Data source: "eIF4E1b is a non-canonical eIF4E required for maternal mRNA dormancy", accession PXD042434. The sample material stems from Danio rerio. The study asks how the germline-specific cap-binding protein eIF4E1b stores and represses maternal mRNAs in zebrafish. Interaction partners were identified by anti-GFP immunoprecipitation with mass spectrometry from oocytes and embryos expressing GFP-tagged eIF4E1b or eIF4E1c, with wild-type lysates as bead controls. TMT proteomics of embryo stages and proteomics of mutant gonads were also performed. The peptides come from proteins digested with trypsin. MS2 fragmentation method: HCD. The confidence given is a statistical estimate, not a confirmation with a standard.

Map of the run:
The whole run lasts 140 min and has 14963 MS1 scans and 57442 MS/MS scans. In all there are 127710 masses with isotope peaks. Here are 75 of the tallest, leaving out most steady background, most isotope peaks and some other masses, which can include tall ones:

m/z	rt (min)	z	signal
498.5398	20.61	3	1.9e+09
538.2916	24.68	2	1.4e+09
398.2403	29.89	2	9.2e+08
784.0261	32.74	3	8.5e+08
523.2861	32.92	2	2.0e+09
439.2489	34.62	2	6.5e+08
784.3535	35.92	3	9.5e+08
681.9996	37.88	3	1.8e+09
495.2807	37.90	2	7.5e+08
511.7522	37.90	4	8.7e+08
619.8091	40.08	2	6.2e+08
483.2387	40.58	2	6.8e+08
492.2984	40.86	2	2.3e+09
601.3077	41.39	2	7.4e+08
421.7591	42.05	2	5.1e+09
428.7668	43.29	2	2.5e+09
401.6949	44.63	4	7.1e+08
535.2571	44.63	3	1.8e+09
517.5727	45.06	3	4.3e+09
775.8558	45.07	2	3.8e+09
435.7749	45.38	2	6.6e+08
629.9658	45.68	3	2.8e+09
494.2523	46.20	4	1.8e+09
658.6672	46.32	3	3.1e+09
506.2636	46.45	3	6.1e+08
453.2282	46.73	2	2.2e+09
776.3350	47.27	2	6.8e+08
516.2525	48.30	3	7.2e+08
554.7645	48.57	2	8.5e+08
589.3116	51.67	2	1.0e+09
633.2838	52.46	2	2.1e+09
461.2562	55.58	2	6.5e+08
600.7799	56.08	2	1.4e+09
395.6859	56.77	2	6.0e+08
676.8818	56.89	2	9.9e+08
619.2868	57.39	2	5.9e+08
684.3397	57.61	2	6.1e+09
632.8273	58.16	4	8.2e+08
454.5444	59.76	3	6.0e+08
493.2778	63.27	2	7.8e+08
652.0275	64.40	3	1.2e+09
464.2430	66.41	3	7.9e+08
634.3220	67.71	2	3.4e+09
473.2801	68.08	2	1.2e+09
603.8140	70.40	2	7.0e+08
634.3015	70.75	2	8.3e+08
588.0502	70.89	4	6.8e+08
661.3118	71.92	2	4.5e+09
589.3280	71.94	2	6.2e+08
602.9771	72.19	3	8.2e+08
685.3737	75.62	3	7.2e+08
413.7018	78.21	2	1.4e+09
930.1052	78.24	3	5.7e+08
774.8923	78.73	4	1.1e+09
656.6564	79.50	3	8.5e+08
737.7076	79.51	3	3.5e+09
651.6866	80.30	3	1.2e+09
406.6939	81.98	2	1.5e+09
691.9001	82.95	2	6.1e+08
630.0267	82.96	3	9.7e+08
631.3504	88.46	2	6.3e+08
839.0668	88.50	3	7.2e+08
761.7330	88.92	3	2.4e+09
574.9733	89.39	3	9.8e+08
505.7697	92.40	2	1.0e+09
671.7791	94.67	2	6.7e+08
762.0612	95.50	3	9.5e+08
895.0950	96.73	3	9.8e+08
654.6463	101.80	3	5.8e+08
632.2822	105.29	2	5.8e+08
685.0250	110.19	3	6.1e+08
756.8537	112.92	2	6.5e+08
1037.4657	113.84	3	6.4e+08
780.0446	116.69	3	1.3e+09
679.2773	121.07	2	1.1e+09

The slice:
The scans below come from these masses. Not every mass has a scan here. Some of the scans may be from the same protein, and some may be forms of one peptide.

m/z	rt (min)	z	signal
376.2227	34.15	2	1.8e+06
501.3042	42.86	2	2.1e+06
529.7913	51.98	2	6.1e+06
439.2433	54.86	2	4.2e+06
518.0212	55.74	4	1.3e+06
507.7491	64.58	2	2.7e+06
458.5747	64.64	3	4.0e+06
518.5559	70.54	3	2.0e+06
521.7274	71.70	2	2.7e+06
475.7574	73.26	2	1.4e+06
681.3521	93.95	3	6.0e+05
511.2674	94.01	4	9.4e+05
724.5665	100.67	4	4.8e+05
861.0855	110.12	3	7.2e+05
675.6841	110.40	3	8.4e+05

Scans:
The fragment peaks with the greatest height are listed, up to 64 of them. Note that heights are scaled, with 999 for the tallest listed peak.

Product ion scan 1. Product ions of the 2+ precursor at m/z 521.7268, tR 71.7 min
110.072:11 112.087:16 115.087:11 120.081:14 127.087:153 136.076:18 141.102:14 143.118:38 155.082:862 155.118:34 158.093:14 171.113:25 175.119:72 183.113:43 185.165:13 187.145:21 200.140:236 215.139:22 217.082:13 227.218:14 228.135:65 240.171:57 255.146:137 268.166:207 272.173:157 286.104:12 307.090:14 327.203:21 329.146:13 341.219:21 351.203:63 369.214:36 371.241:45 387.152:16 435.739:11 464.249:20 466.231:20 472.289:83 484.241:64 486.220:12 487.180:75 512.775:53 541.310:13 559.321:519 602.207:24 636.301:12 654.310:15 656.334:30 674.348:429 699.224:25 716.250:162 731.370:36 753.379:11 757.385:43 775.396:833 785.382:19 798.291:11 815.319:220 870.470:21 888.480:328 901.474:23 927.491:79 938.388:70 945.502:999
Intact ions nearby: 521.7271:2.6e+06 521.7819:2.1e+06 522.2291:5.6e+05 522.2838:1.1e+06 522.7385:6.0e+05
Matched peaks: 112.087: imm. R-NH3, 136.076: imm. Y, 158.093: y1-NH3, 175.119: y1, 200.140: a2, 228.135: b2, 307.090: y2-NH3, 327.203: b3, 487.180: y3, 602.207: y4, 699.224: y5-NH3, 716.250: y5, 798.291: y6-NH3, 815.319: y6
Rank 1: NLVNDYC[+45.9877]R
Conf.: fairly confident

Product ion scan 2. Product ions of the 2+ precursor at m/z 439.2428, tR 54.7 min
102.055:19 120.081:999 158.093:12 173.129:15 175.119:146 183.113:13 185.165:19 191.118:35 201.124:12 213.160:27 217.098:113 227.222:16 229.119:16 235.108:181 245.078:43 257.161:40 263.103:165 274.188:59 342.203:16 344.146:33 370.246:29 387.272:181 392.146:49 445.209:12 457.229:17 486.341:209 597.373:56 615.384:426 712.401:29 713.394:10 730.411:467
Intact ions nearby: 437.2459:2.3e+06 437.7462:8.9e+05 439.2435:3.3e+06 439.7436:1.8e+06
Matched peaks: 102.055: imm. E, 120.081: imm. F, 158.093: y1-NH3, 175.119: y1, 185.165: internal VL-CO, 201.124: internal EV-CO, 213.160: internal VL, 229.119: internal EV, 235.108: a2, 245.078: internal DE, 257.161: y2-NH3, 263.103: b2, 274.188: y2, 342.203: internal EVL, 344.146: internal DEV, 370.246: y3-NH3, 387.272: y3, 392.146: b3, 457.229: internal DEVL, 486.341: y4, 597.373: y5-H2O, 615.384: y5, 712.401: y6-H2O, 730.411: y6
Rank 1: FDEVLVR
Conf.: confident

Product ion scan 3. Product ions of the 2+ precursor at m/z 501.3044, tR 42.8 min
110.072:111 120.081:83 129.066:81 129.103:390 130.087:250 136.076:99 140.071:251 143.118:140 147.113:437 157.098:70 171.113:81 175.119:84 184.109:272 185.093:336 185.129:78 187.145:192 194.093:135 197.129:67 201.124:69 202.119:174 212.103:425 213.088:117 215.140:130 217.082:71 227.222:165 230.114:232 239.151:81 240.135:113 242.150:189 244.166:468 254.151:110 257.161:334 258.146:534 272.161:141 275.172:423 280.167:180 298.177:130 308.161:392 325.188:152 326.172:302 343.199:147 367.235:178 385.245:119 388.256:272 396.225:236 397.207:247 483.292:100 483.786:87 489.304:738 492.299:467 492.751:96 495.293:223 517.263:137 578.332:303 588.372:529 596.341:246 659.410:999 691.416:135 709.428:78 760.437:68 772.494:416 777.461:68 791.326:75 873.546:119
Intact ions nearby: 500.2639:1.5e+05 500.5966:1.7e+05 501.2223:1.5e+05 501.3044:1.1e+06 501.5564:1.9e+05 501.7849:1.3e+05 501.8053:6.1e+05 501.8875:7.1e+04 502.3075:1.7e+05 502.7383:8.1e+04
Matched peaks: 129.103: y1-H2O, 130.087: y1-NH3, 143.118: internal AV-CO, 147.113: y1, 171.113: internal AV, 185.129: internal IA, 187.145: internal TI-CO, 197.129: internal TI-H2O, 201.124: internal VT, 202.119: a2, 212.103: b2-H2O, 213.088: b2-NH3, 215.140: internal TI, 230.114: b2, 242.150: internal LQ, 254.151: internal AVT-H2O, 257.161: y2-H2O, 258.146: y2-NH3, 272.161: internal AVT, 275.172: y2, 325.188: b3-H2O, 326.172: b3-NH3, 343.199: b3, 385.245: internal TIAV, 388.256: y3, 396.225: b4-H2O, 397.207: b4-NH3, 489.304: y4, 492.299: precursor-H2O 2+, 495.293: b5-H2O, 588.372: y5, 596.341: b6-H2O, 659.410: y6, 709.428: b7-H2O, 772.494: y7, 873.546: y8
Rank 1: QTIAVTLQK
Conf.: confident

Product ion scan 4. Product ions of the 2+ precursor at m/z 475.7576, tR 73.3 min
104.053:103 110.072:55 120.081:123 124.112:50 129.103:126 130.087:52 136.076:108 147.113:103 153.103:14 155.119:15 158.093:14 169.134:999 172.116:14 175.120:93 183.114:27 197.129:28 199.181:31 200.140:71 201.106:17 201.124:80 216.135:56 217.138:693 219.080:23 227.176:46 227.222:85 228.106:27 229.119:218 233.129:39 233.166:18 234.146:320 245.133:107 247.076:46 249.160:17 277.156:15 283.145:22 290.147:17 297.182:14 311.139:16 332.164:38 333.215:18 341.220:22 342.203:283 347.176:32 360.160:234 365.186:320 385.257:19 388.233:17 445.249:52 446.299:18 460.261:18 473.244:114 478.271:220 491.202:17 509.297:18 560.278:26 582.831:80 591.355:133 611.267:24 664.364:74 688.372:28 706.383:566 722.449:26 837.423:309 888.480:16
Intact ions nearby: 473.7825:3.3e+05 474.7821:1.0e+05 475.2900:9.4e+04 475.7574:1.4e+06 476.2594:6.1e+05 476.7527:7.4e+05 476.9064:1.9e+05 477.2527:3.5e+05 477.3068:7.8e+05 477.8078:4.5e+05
Matched peaks: 104.053: imm. M, 129.103: y1-H2O, 130.087: y1-NH3, 147.113: y1, 199.181: internal IL-CO, 201.124: internal DI-CO, 216.135: y2-H2O, 217.138: a2, 219.080: internal MS, 227.176: internal IL, 229.119: internal DI, 234.146: y2, 245.133: b2, 247.076: internal MD, 332.164: a3, 342.203: internal DIL, 347.176: y3-H2O, 360.160: b3, 365.186: y3, 445.249: a4, 460.261: y4-H2O, 473.244: b4, 478.271: y4, 591.355: y5, 688.372: y6-H2O, 706.383: y6, 837.423: y7
Rank 1: LMDILMSK
Conf.: confident

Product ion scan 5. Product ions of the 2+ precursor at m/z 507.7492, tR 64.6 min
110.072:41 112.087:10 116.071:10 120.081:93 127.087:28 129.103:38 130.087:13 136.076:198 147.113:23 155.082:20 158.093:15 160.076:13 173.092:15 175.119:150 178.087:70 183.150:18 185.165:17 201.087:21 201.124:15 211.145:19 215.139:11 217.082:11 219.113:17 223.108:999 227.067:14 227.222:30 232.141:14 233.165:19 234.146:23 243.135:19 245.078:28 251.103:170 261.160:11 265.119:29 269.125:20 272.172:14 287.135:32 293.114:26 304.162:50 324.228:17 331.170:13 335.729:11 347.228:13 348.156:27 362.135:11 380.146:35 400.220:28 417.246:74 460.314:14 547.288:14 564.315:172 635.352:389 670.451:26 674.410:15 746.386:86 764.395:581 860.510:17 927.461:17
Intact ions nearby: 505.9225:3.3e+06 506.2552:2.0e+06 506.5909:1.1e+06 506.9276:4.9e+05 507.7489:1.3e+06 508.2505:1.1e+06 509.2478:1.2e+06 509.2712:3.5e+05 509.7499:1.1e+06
Matched peaks: 112.087: imm. R-NH3, 120.081: imm. F, 136.076: imm. Y, 158.093: y1-NH3, 173.092: internal EA-CO, 175.119: y1, 201.087: internal EA, 215.139: internal LE-CO, 219.113: internal AF, 223.108: a2, 233.165: internal FL-CO, 243.135: internal LE, 251.103: b2, 261.160: internal FL, 265.119: internal YE-CO, 287.135: y2-NH3, 293.114: internal YE, 304.162: y2, 348.156: internal EAF, 362.135: b3-H2O, 380.146: b3, 400.220: y3-NH3, 417.246: y3, 547.288: y4-NH3, 564.315: y4, 635.352: y5, 746.386: y6-H2O, 764.395: y6, 927.461: y7
Rank 1: SYEAFLER
Conf.: confident

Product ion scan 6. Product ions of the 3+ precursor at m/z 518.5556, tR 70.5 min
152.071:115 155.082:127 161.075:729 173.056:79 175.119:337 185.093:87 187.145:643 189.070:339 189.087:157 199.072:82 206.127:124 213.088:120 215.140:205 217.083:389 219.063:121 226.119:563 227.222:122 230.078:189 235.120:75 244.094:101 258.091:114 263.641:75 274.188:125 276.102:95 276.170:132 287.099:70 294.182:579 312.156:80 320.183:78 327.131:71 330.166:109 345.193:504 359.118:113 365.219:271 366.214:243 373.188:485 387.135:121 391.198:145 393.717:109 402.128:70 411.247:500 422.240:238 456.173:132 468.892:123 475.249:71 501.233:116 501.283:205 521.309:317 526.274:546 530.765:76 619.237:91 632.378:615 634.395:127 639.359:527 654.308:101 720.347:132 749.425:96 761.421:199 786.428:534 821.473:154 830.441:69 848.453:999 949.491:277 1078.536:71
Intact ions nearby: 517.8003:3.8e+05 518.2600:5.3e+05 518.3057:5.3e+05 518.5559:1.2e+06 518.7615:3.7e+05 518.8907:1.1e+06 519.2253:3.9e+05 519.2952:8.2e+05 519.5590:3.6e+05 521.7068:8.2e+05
Matched peaks: 175.119: y1, 206.127: y3 2+, 219.063: a2, 263.641: y4 2+, 274.188: y2, 320.183: y5 2+, 327.131: internal PDN, 359.118: internal DNE, 393.717: y6 2+, 411.247: y3, 456.173: internal PDNE, 468.892: y11 3+, 475.249: y7 2+, 526.274: y4, 530.765: y8-H2O 2+, 619.237: internal PDNEY, 639.359: y5, 654.308: y10 2+, 786.428: y6, 949.491: y7, 1078.536: y8
Rank 1: C[+45.9877]PDNEYFLDHVR
Conf.: fairly confident

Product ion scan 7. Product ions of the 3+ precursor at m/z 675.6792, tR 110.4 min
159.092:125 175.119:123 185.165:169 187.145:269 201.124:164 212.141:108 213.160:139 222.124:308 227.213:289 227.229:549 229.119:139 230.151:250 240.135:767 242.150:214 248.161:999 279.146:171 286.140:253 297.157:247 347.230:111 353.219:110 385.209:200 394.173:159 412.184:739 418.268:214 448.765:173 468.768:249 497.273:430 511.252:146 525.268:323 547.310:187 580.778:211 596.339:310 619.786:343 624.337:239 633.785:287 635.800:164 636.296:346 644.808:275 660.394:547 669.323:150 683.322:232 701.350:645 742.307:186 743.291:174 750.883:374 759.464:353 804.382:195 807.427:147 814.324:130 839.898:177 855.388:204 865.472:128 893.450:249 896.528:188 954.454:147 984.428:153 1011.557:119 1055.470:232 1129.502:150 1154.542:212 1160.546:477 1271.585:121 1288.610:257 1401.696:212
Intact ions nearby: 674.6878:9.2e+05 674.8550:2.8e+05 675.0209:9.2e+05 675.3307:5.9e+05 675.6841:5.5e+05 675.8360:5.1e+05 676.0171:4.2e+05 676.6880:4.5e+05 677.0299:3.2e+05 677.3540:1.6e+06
Matched peaks: 185.165: internal LV-CO, 201.124: y4-NH3 2+, 212.141: a2, 213.160: internal LV, 222.124: b2-H2O, 229.119: internal DL, 230.151: y2-H2O, 240.135: b2, 242.150: internal LQ, 248.161: y2, 279.146: b3-H2O, 286.140: internal GDL, 297.157: b3, 347.230: y3, 385.209: internal GDLV, 394.173: b4-H2O, 412.184: b4, 418.268: y4, 448.765: y8 2+, 497.273: y9-H2O 2+, 525.268: b5, 547.310: y5, 580.778: y10 2+, 596.339: a6, 624.337: b6, 633.785: b11 2+, 635.800: y11-H2O 2+, 636.296: y11-NH3 2+, 644.808: y11 2+, 660.394: y6, 683.322: b12 2+, 701.350: y12 2+, 750.883: y13 2+, 759.464: y7, 804.382: b14 2+, 807.427: y14 2+, 839.898: b15 2+, 893.450: y16 2+, 896.528: y8, 1011.557: y9, 1129.502: b10, 1160.546: y10, 1271.585: y11-NH3, 1288.610: y11, 1401.696: y12
Rank 1: [-17.0265]-QKGDLVLQC[+45.9877]DHVIEAVTK
Conf.: fairly confident

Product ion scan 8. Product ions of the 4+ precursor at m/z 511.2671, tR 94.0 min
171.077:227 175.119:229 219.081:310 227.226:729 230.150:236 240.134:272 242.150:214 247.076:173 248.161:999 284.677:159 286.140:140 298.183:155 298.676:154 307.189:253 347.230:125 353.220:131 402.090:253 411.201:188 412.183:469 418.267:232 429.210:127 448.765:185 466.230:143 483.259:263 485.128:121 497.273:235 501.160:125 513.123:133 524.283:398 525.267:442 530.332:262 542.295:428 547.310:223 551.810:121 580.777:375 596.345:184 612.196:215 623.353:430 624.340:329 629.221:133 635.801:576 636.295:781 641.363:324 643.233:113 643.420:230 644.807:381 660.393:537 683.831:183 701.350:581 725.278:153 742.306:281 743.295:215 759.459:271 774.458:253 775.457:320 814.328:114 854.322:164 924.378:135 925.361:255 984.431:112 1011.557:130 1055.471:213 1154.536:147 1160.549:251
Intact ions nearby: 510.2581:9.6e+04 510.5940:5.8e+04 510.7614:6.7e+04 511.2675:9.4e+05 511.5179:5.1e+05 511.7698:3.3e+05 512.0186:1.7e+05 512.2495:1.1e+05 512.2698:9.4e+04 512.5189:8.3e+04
Relative to scan 7, this peptide measures about 17.02 Da heavier. The peaks in common include that scan's y6, y7, y8 2+, y9, y10, y10 2+, y11 2+ and y12 2+. Moved by the same mass: that scan's b4 to 429.210, b5 to 542.295, b6 to 641.363.
Matched peaks: 230.150: y2-H2O, 240.134: b2-NH3, 242.150: internal LQ, 248.161: y2, 286.140: internal GDL, 347.230: y3, 402.090: internal C[+45.9877]DH, 411.201: b4-H2O, 412.183: b4-NH3, 418.267: y4, 429.210: b4, 448.765: y8 2+, 497.273: y9-H2O 2+, 501.160: internal C[+45.9877]DHV, 524.283: b5-H2O, 525.267: b5-NH3, 542.295: b5, 547.310: y5, 580.777: y10 2+, 623.353: b6-H2O, 624.340: b6-NH3, 635.801: y11-H2O 2+, 636.295: y11-NH3 2+, 641.363: b6, 644.807: y11 2+, 660.393: y6, 701.350: y12 2+, 759.459: y7, 1011.557: y9, 1160.549: y10
Rank 1: QKGDLVLQC[+45.9877]DHVIEAVTK
Conf.: fairly confident

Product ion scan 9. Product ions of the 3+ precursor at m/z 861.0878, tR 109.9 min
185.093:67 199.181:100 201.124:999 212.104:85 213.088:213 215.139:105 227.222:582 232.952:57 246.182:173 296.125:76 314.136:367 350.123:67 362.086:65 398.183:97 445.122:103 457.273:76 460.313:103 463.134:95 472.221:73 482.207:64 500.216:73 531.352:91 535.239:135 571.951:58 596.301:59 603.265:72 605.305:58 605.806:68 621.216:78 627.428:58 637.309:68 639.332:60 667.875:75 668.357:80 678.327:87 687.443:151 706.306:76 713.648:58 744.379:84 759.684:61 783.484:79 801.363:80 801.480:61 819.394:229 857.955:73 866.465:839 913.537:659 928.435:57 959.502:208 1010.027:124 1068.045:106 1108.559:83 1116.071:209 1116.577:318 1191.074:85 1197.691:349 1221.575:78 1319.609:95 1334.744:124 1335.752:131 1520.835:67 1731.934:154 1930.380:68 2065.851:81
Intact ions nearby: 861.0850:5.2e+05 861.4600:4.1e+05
Matched peaks: 185.093: internal PD-CO, 201.124: b2, 212.104: internal PN, 213.088: internal PD, 215.139: internal TL, 246.182: y2, 296.125: internal PDT-H2O, 314.136: internal PDT, 350.123: b3, 362.086: internal C[+45.9877]PD, 398.183: internal WPN, 457.273: y9 2+, 460.313: y4, 463.134: internal C[+45.9877]PDT, 500.216: internal PDTW, 531.352: y5, 667.875: y13 2+, 687.443: y7, 706.306: internal PNWHGN, 744.379: y20 3+, 857.955: y16-NH3 2+, 866.465: y16 2+, 913.537: y9, 959.502: y17 2+, 1010.027: y18 2+, 1116.071: y20 2+, 1116.577: y20 2+ M+1, 1197.691: y12, 1334.744: y13, 1335.752: y13 M+1, 1520.835: y14, 1731.934: y16
Rank 1: SLC[+45.9877]PDTWPNWHGNLPEGVATLVK with an M+1 precursor
Conf.: fairly confident

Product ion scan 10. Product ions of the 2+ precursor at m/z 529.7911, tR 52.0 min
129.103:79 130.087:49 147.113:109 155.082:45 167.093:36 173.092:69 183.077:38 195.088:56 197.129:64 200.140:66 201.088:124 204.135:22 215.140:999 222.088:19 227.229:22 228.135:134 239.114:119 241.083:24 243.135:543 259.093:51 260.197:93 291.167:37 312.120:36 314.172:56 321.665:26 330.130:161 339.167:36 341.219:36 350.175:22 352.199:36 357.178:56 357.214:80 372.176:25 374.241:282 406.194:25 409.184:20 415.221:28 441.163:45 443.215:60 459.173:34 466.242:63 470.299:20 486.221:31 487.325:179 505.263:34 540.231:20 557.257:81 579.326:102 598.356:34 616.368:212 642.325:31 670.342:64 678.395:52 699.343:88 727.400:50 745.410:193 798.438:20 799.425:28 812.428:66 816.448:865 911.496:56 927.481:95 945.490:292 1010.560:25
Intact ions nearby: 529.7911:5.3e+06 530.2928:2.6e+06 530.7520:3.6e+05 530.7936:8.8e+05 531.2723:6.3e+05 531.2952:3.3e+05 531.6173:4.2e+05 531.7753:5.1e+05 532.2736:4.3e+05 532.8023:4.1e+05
Matched peaks: 129.103: y1-H2O, 130.087: y1-NH3, 147.113: y1, 173.092: internal EA-CO, 183.077: internal EA-H2O, 200.140: internal IN-CO, 201.088: internal EA, 215.140: a2, 228.135: internal IN, 241.083: internal EE-H2O, 243.135: b2, 259.093: internal EE, 260.197: y2, 312.120: internal EAE-H2O, 314.172: b3, 330.130: internal EAE, 339.167: internal EIN-H2O, 341.219: internal INL, 357.178: internal EIN, 357.214: y3-NH3, 372.176: internal EEI, 374.241: y3, 415.221: a4, 443.215: b4, 459.173: internal EAEE, 470.299: y4-NH3, 486.221: internal EEIN, 487.325: y4, 598.356: y5-H2O, 616.368: y5, 727.400: y6-H2O, 745.410: y6, 798.438: y7-H2O, 799.425: y7-NH3, 816.448: y7, 927.481: y8-H2O, 945.490: y8
Rank 1: LEAEEINLK
Conf.: confident

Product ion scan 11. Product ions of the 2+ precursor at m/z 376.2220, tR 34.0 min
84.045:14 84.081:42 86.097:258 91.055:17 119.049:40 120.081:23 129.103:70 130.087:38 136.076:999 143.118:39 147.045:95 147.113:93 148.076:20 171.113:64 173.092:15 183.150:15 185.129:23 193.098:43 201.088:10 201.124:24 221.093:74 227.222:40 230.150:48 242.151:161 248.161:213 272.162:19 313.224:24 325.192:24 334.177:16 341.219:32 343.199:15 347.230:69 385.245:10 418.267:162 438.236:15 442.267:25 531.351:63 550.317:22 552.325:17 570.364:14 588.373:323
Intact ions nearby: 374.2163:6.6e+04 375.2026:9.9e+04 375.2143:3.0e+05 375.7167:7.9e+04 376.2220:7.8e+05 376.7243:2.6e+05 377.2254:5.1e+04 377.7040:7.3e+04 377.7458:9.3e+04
Matched peaks: 84.081: imm. K-NH3, 86.097: imm. L/I, 129.103: y1-H2O, 130.087: y1-NH3, 136.076: imm. Y, 143.118: internal GI-CO, 147.113: y1, 171.113: internal GI, 185.129: internal IA, 193.098: a2, 201.124: y4-NH3 2+, 221.093: b2, 230.150: y2-H2O, 242.151: internal GIA, 248.161: y2, 272.162: internal AVT, 334.177: b3, 341.219: internal GIAV, 347.230: y3, 385.245: internal IAVT, 418.267: y4, 531.351: y5, 570.364: y6-H2O, 588.373: y6
Rank 1: YGIAVTK
Conf.: confident

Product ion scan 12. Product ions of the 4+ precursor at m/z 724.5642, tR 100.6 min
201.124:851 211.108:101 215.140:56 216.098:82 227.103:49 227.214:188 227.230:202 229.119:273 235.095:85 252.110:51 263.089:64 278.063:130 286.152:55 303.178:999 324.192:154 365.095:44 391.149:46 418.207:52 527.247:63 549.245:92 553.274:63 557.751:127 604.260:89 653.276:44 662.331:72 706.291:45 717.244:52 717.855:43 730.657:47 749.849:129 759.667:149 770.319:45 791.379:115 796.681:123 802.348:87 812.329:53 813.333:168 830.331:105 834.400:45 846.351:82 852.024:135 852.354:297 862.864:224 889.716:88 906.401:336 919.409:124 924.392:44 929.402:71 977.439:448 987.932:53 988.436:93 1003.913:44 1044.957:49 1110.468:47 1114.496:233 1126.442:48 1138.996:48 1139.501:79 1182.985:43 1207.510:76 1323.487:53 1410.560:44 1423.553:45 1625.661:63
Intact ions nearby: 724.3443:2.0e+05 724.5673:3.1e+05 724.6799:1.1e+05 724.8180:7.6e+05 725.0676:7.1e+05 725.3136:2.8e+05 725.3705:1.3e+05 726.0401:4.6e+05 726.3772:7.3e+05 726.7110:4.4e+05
Matched peaks: 201.124: a2, 211.108: b2-H2O, 216.098: internal QS, 229.119: b2, 235.095: internal LC[+45.9877]-CO, 252.110: internal NH, 263.089: internal LC[+45.9877], 278.063: internal C[+45.9877]Q, 286.152: y2-NH3, 303.178: y2, 324.192: b3-H2O, 365.095: internal C[+45.9877]QS, 391.149: internal LC[+45.9877]Q, 418.207: y3, 549.245: y4, 557.751: y9 2+, 662.331: y5, 706.291: b6, 730.657: y18 3+, 759.667: y19 3+, 791.379: y6, 802.348: y20 3+, 813.333: y13 2+, 852.024: y21 3+, 852.354: y21 3+ M+1, 862.864: y14 2+, 889.716: y22 3+, 906.401: y7, 919.409: y15 2+, 977.439: y8, 987.932: y16 2+, 988.436: y16 2+ M+1, 1044.957: y17 2+, 1114.496: y9, 1138.996: y19 2+, 1139.501: y19 2+ M+1, 1410.560: y11, 1625.661: y13
Rank 1: EVLC[+45.9877]QSTNHIVSQC[+45.9877]FHADELMDQR
Conf.: fairly confident

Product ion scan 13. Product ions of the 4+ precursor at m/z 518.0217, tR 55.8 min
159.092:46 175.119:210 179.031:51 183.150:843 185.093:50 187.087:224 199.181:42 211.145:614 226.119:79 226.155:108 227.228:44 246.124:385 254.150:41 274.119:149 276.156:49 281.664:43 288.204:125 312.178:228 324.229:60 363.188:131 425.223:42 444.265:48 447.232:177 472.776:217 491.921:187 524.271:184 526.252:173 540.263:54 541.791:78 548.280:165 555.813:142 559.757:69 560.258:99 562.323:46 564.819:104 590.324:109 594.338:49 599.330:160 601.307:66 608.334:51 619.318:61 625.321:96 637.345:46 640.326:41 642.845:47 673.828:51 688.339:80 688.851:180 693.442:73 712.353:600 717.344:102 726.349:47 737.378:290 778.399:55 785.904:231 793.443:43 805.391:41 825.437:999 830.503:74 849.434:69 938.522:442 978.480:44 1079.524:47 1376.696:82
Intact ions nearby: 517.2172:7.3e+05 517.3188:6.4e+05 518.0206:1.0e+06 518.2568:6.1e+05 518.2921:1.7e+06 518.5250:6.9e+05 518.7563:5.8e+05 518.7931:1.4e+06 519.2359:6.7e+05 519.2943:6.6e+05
Matched peaks: 159.092: imm. W, 175.119: y1, 246.124: a2, 274.119: b2, 281.664: y4 2+, 312.178: y2, 425.223: y7 2+, 491.921: y13 3+, 524.271: y14 3+, 540.263: y9 2+, 562.323: y4, 625.321: internal PPSLTE, 640.326: y11 2+, 688.851: y12 2+, 737.378: y13 2+, 778.399: y6, 785.904: y14 2+, 849.434: y7, 978.480: y8, 1079.524: y9, 1376.696: y12
Rank 1: SWPKPPPSLTEASEHIHR
Conf.: confident

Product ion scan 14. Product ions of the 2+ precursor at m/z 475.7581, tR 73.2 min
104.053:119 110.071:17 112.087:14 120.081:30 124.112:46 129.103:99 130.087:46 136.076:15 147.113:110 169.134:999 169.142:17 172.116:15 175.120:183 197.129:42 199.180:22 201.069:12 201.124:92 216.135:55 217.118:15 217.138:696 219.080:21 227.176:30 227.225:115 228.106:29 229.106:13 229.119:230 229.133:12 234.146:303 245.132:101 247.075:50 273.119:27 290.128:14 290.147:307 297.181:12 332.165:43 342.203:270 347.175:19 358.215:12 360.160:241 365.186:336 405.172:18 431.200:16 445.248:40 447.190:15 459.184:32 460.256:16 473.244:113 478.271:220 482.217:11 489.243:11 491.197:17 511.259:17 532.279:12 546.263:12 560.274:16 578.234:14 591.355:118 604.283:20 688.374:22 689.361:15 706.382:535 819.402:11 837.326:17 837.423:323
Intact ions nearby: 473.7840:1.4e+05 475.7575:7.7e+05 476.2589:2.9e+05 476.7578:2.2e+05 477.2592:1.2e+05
Same precursor as scan 4 and at about the same time. The peaks in common include scan 4's b4, y1, y2, y3, y4, y5, y6 and y7.
Matched peaks: 104.053: imm. M, 129.103: y1-H2O, 130.087: y1-NH3, 147.113: y1, 199.180: internal IL-CO, 201.069: internal MS-H2O, 201.124: internal DI-CO, 216.135: y2-H2O, 217.118: y2-NH3, 217.138: a2, 219.080: internal MS, 227.176: internal IL, 229.119: internal DI, 234.146: y2, 245.132: b2, 247.075: internal MD, 332.165: a3, 342.203: internal DIL, 347.175: y3-H2O, 358.215: internal ILM, 360.160: b3, 365.186: y3, 445.248: a4, 460.256: y4-H2O, 473.244: b4, 478.271: y4, 591.355: y5, 688.374: y6-H2O, 689.361: y6-NH3, 706.382: y6, 837.423: y7
Rank 1: LMDILMSK
Conf.: confident

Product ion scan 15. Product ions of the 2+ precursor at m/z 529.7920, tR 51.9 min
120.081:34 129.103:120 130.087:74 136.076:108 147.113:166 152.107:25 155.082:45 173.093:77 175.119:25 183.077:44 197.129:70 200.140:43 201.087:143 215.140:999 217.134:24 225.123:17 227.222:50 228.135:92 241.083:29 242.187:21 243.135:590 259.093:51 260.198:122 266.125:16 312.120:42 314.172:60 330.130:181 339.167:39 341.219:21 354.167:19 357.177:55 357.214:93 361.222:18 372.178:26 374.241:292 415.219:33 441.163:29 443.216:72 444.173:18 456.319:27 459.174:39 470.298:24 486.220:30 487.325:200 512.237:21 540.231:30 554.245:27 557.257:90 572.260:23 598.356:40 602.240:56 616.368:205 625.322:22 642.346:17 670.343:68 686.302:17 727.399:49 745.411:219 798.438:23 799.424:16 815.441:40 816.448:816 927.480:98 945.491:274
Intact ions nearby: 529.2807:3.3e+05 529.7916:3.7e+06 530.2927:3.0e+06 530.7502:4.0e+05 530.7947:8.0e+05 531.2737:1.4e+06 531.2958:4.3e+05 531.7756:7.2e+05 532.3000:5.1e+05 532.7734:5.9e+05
Same precursor as scan 10 and at about the same time. The peaks in common include scan 10's y1, y2, y3, y4, y5, y6, y7 and y8.
Matched peaks: 129.103: y1-H2O, 130.087: y1-NH3, 147.113: y1, 173.093: internal EA-CO, 183.077: internal EA-H2O, 200.140: internal IN-CO, 201.087: internal EA, 215.140: a2, 225.123: b2-H2O, 228.135: internal IN, 241.083: internal EE-H2O, 242.187: y2-H2O, 243.135: b2, 259.093: internal EE, 260.198: y2, 312.120: internal EAE-H2O, 314.172: b3, 330.130: internal EAE, 339.167: internal EIN-H2O, 341.219: internal INL, 354.167: internal EEI-H2O, 357.177: internal EIN, 357.214: y3-NH3, 372.178: internal EEI, 374.241: y3, 415.219: a4, 443.216: b4, 459.174: internal EAEE, 470.298: y4-NH3, 486.220: internal EEIN, 487.325: y4, 554.245: b5-H2O, 572.260: b5, 598.356: y5-H2O, 616.368: y5, 727.399: y6-H2O, 745.411: y6, 798.438: y7-H2O, 799.424: y7-NH3, 816.448: y7, 927.480: y8-H2O, 945.491: y8
Rank 1: LEAEEINLK
Conf.: confident

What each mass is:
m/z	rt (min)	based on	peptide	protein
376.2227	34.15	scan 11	YGIAVTK	myo1c
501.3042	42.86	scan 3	QTIAVTLQK	myo1c
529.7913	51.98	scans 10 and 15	LEAEEINLK	myo1c
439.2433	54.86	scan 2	FDEVLVR	myo1c
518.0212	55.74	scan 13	SWPKPPPSLTEASEHIHR	myo1c
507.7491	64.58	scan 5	SYEAFLER	myo1c
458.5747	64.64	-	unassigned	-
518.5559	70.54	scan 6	C[+45.9877]PDNEYFLDHVR	myo1c
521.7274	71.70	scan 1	NLVNDYC[+45.9877]R	myo1c
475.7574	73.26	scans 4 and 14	LMDILMSK	myo1c
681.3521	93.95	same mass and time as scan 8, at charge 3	QKGDLVLQC[+45.9877]DHVIEAVTK	myo1c
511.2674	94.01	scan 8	QKGDLVLQC[+45.9877]DHVIEAVTK	myo1c
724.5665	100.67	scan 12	EVLC[+45.9877]QSTNHIVSQC[+45.9877]FHADELMDQR	myo1c
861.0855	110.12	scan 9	SLC[+45.9877]PDTWPNWHGNLPEGVATLVK with an M+1 precursor	myo1c
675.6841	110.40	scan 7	[-17.0265]-QKGDLVLQC[+45.9877]DHVIEAVTK	myo1c

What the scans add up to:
- Scans 1, 2, 3, 4, 5, 6, 7, 8, 9, 10, 11, 12, 13, 14 and 15: 12 peptides of Unconventional myosin-Ic (myo1c, A5PF48). These scans cover residues 536-559, 575-582, 601-607, 631-638, 641-663, 699-707, 766-777, 796-813, 818-825, 865-873, 886-892 and 953-970 of its 1026 residues.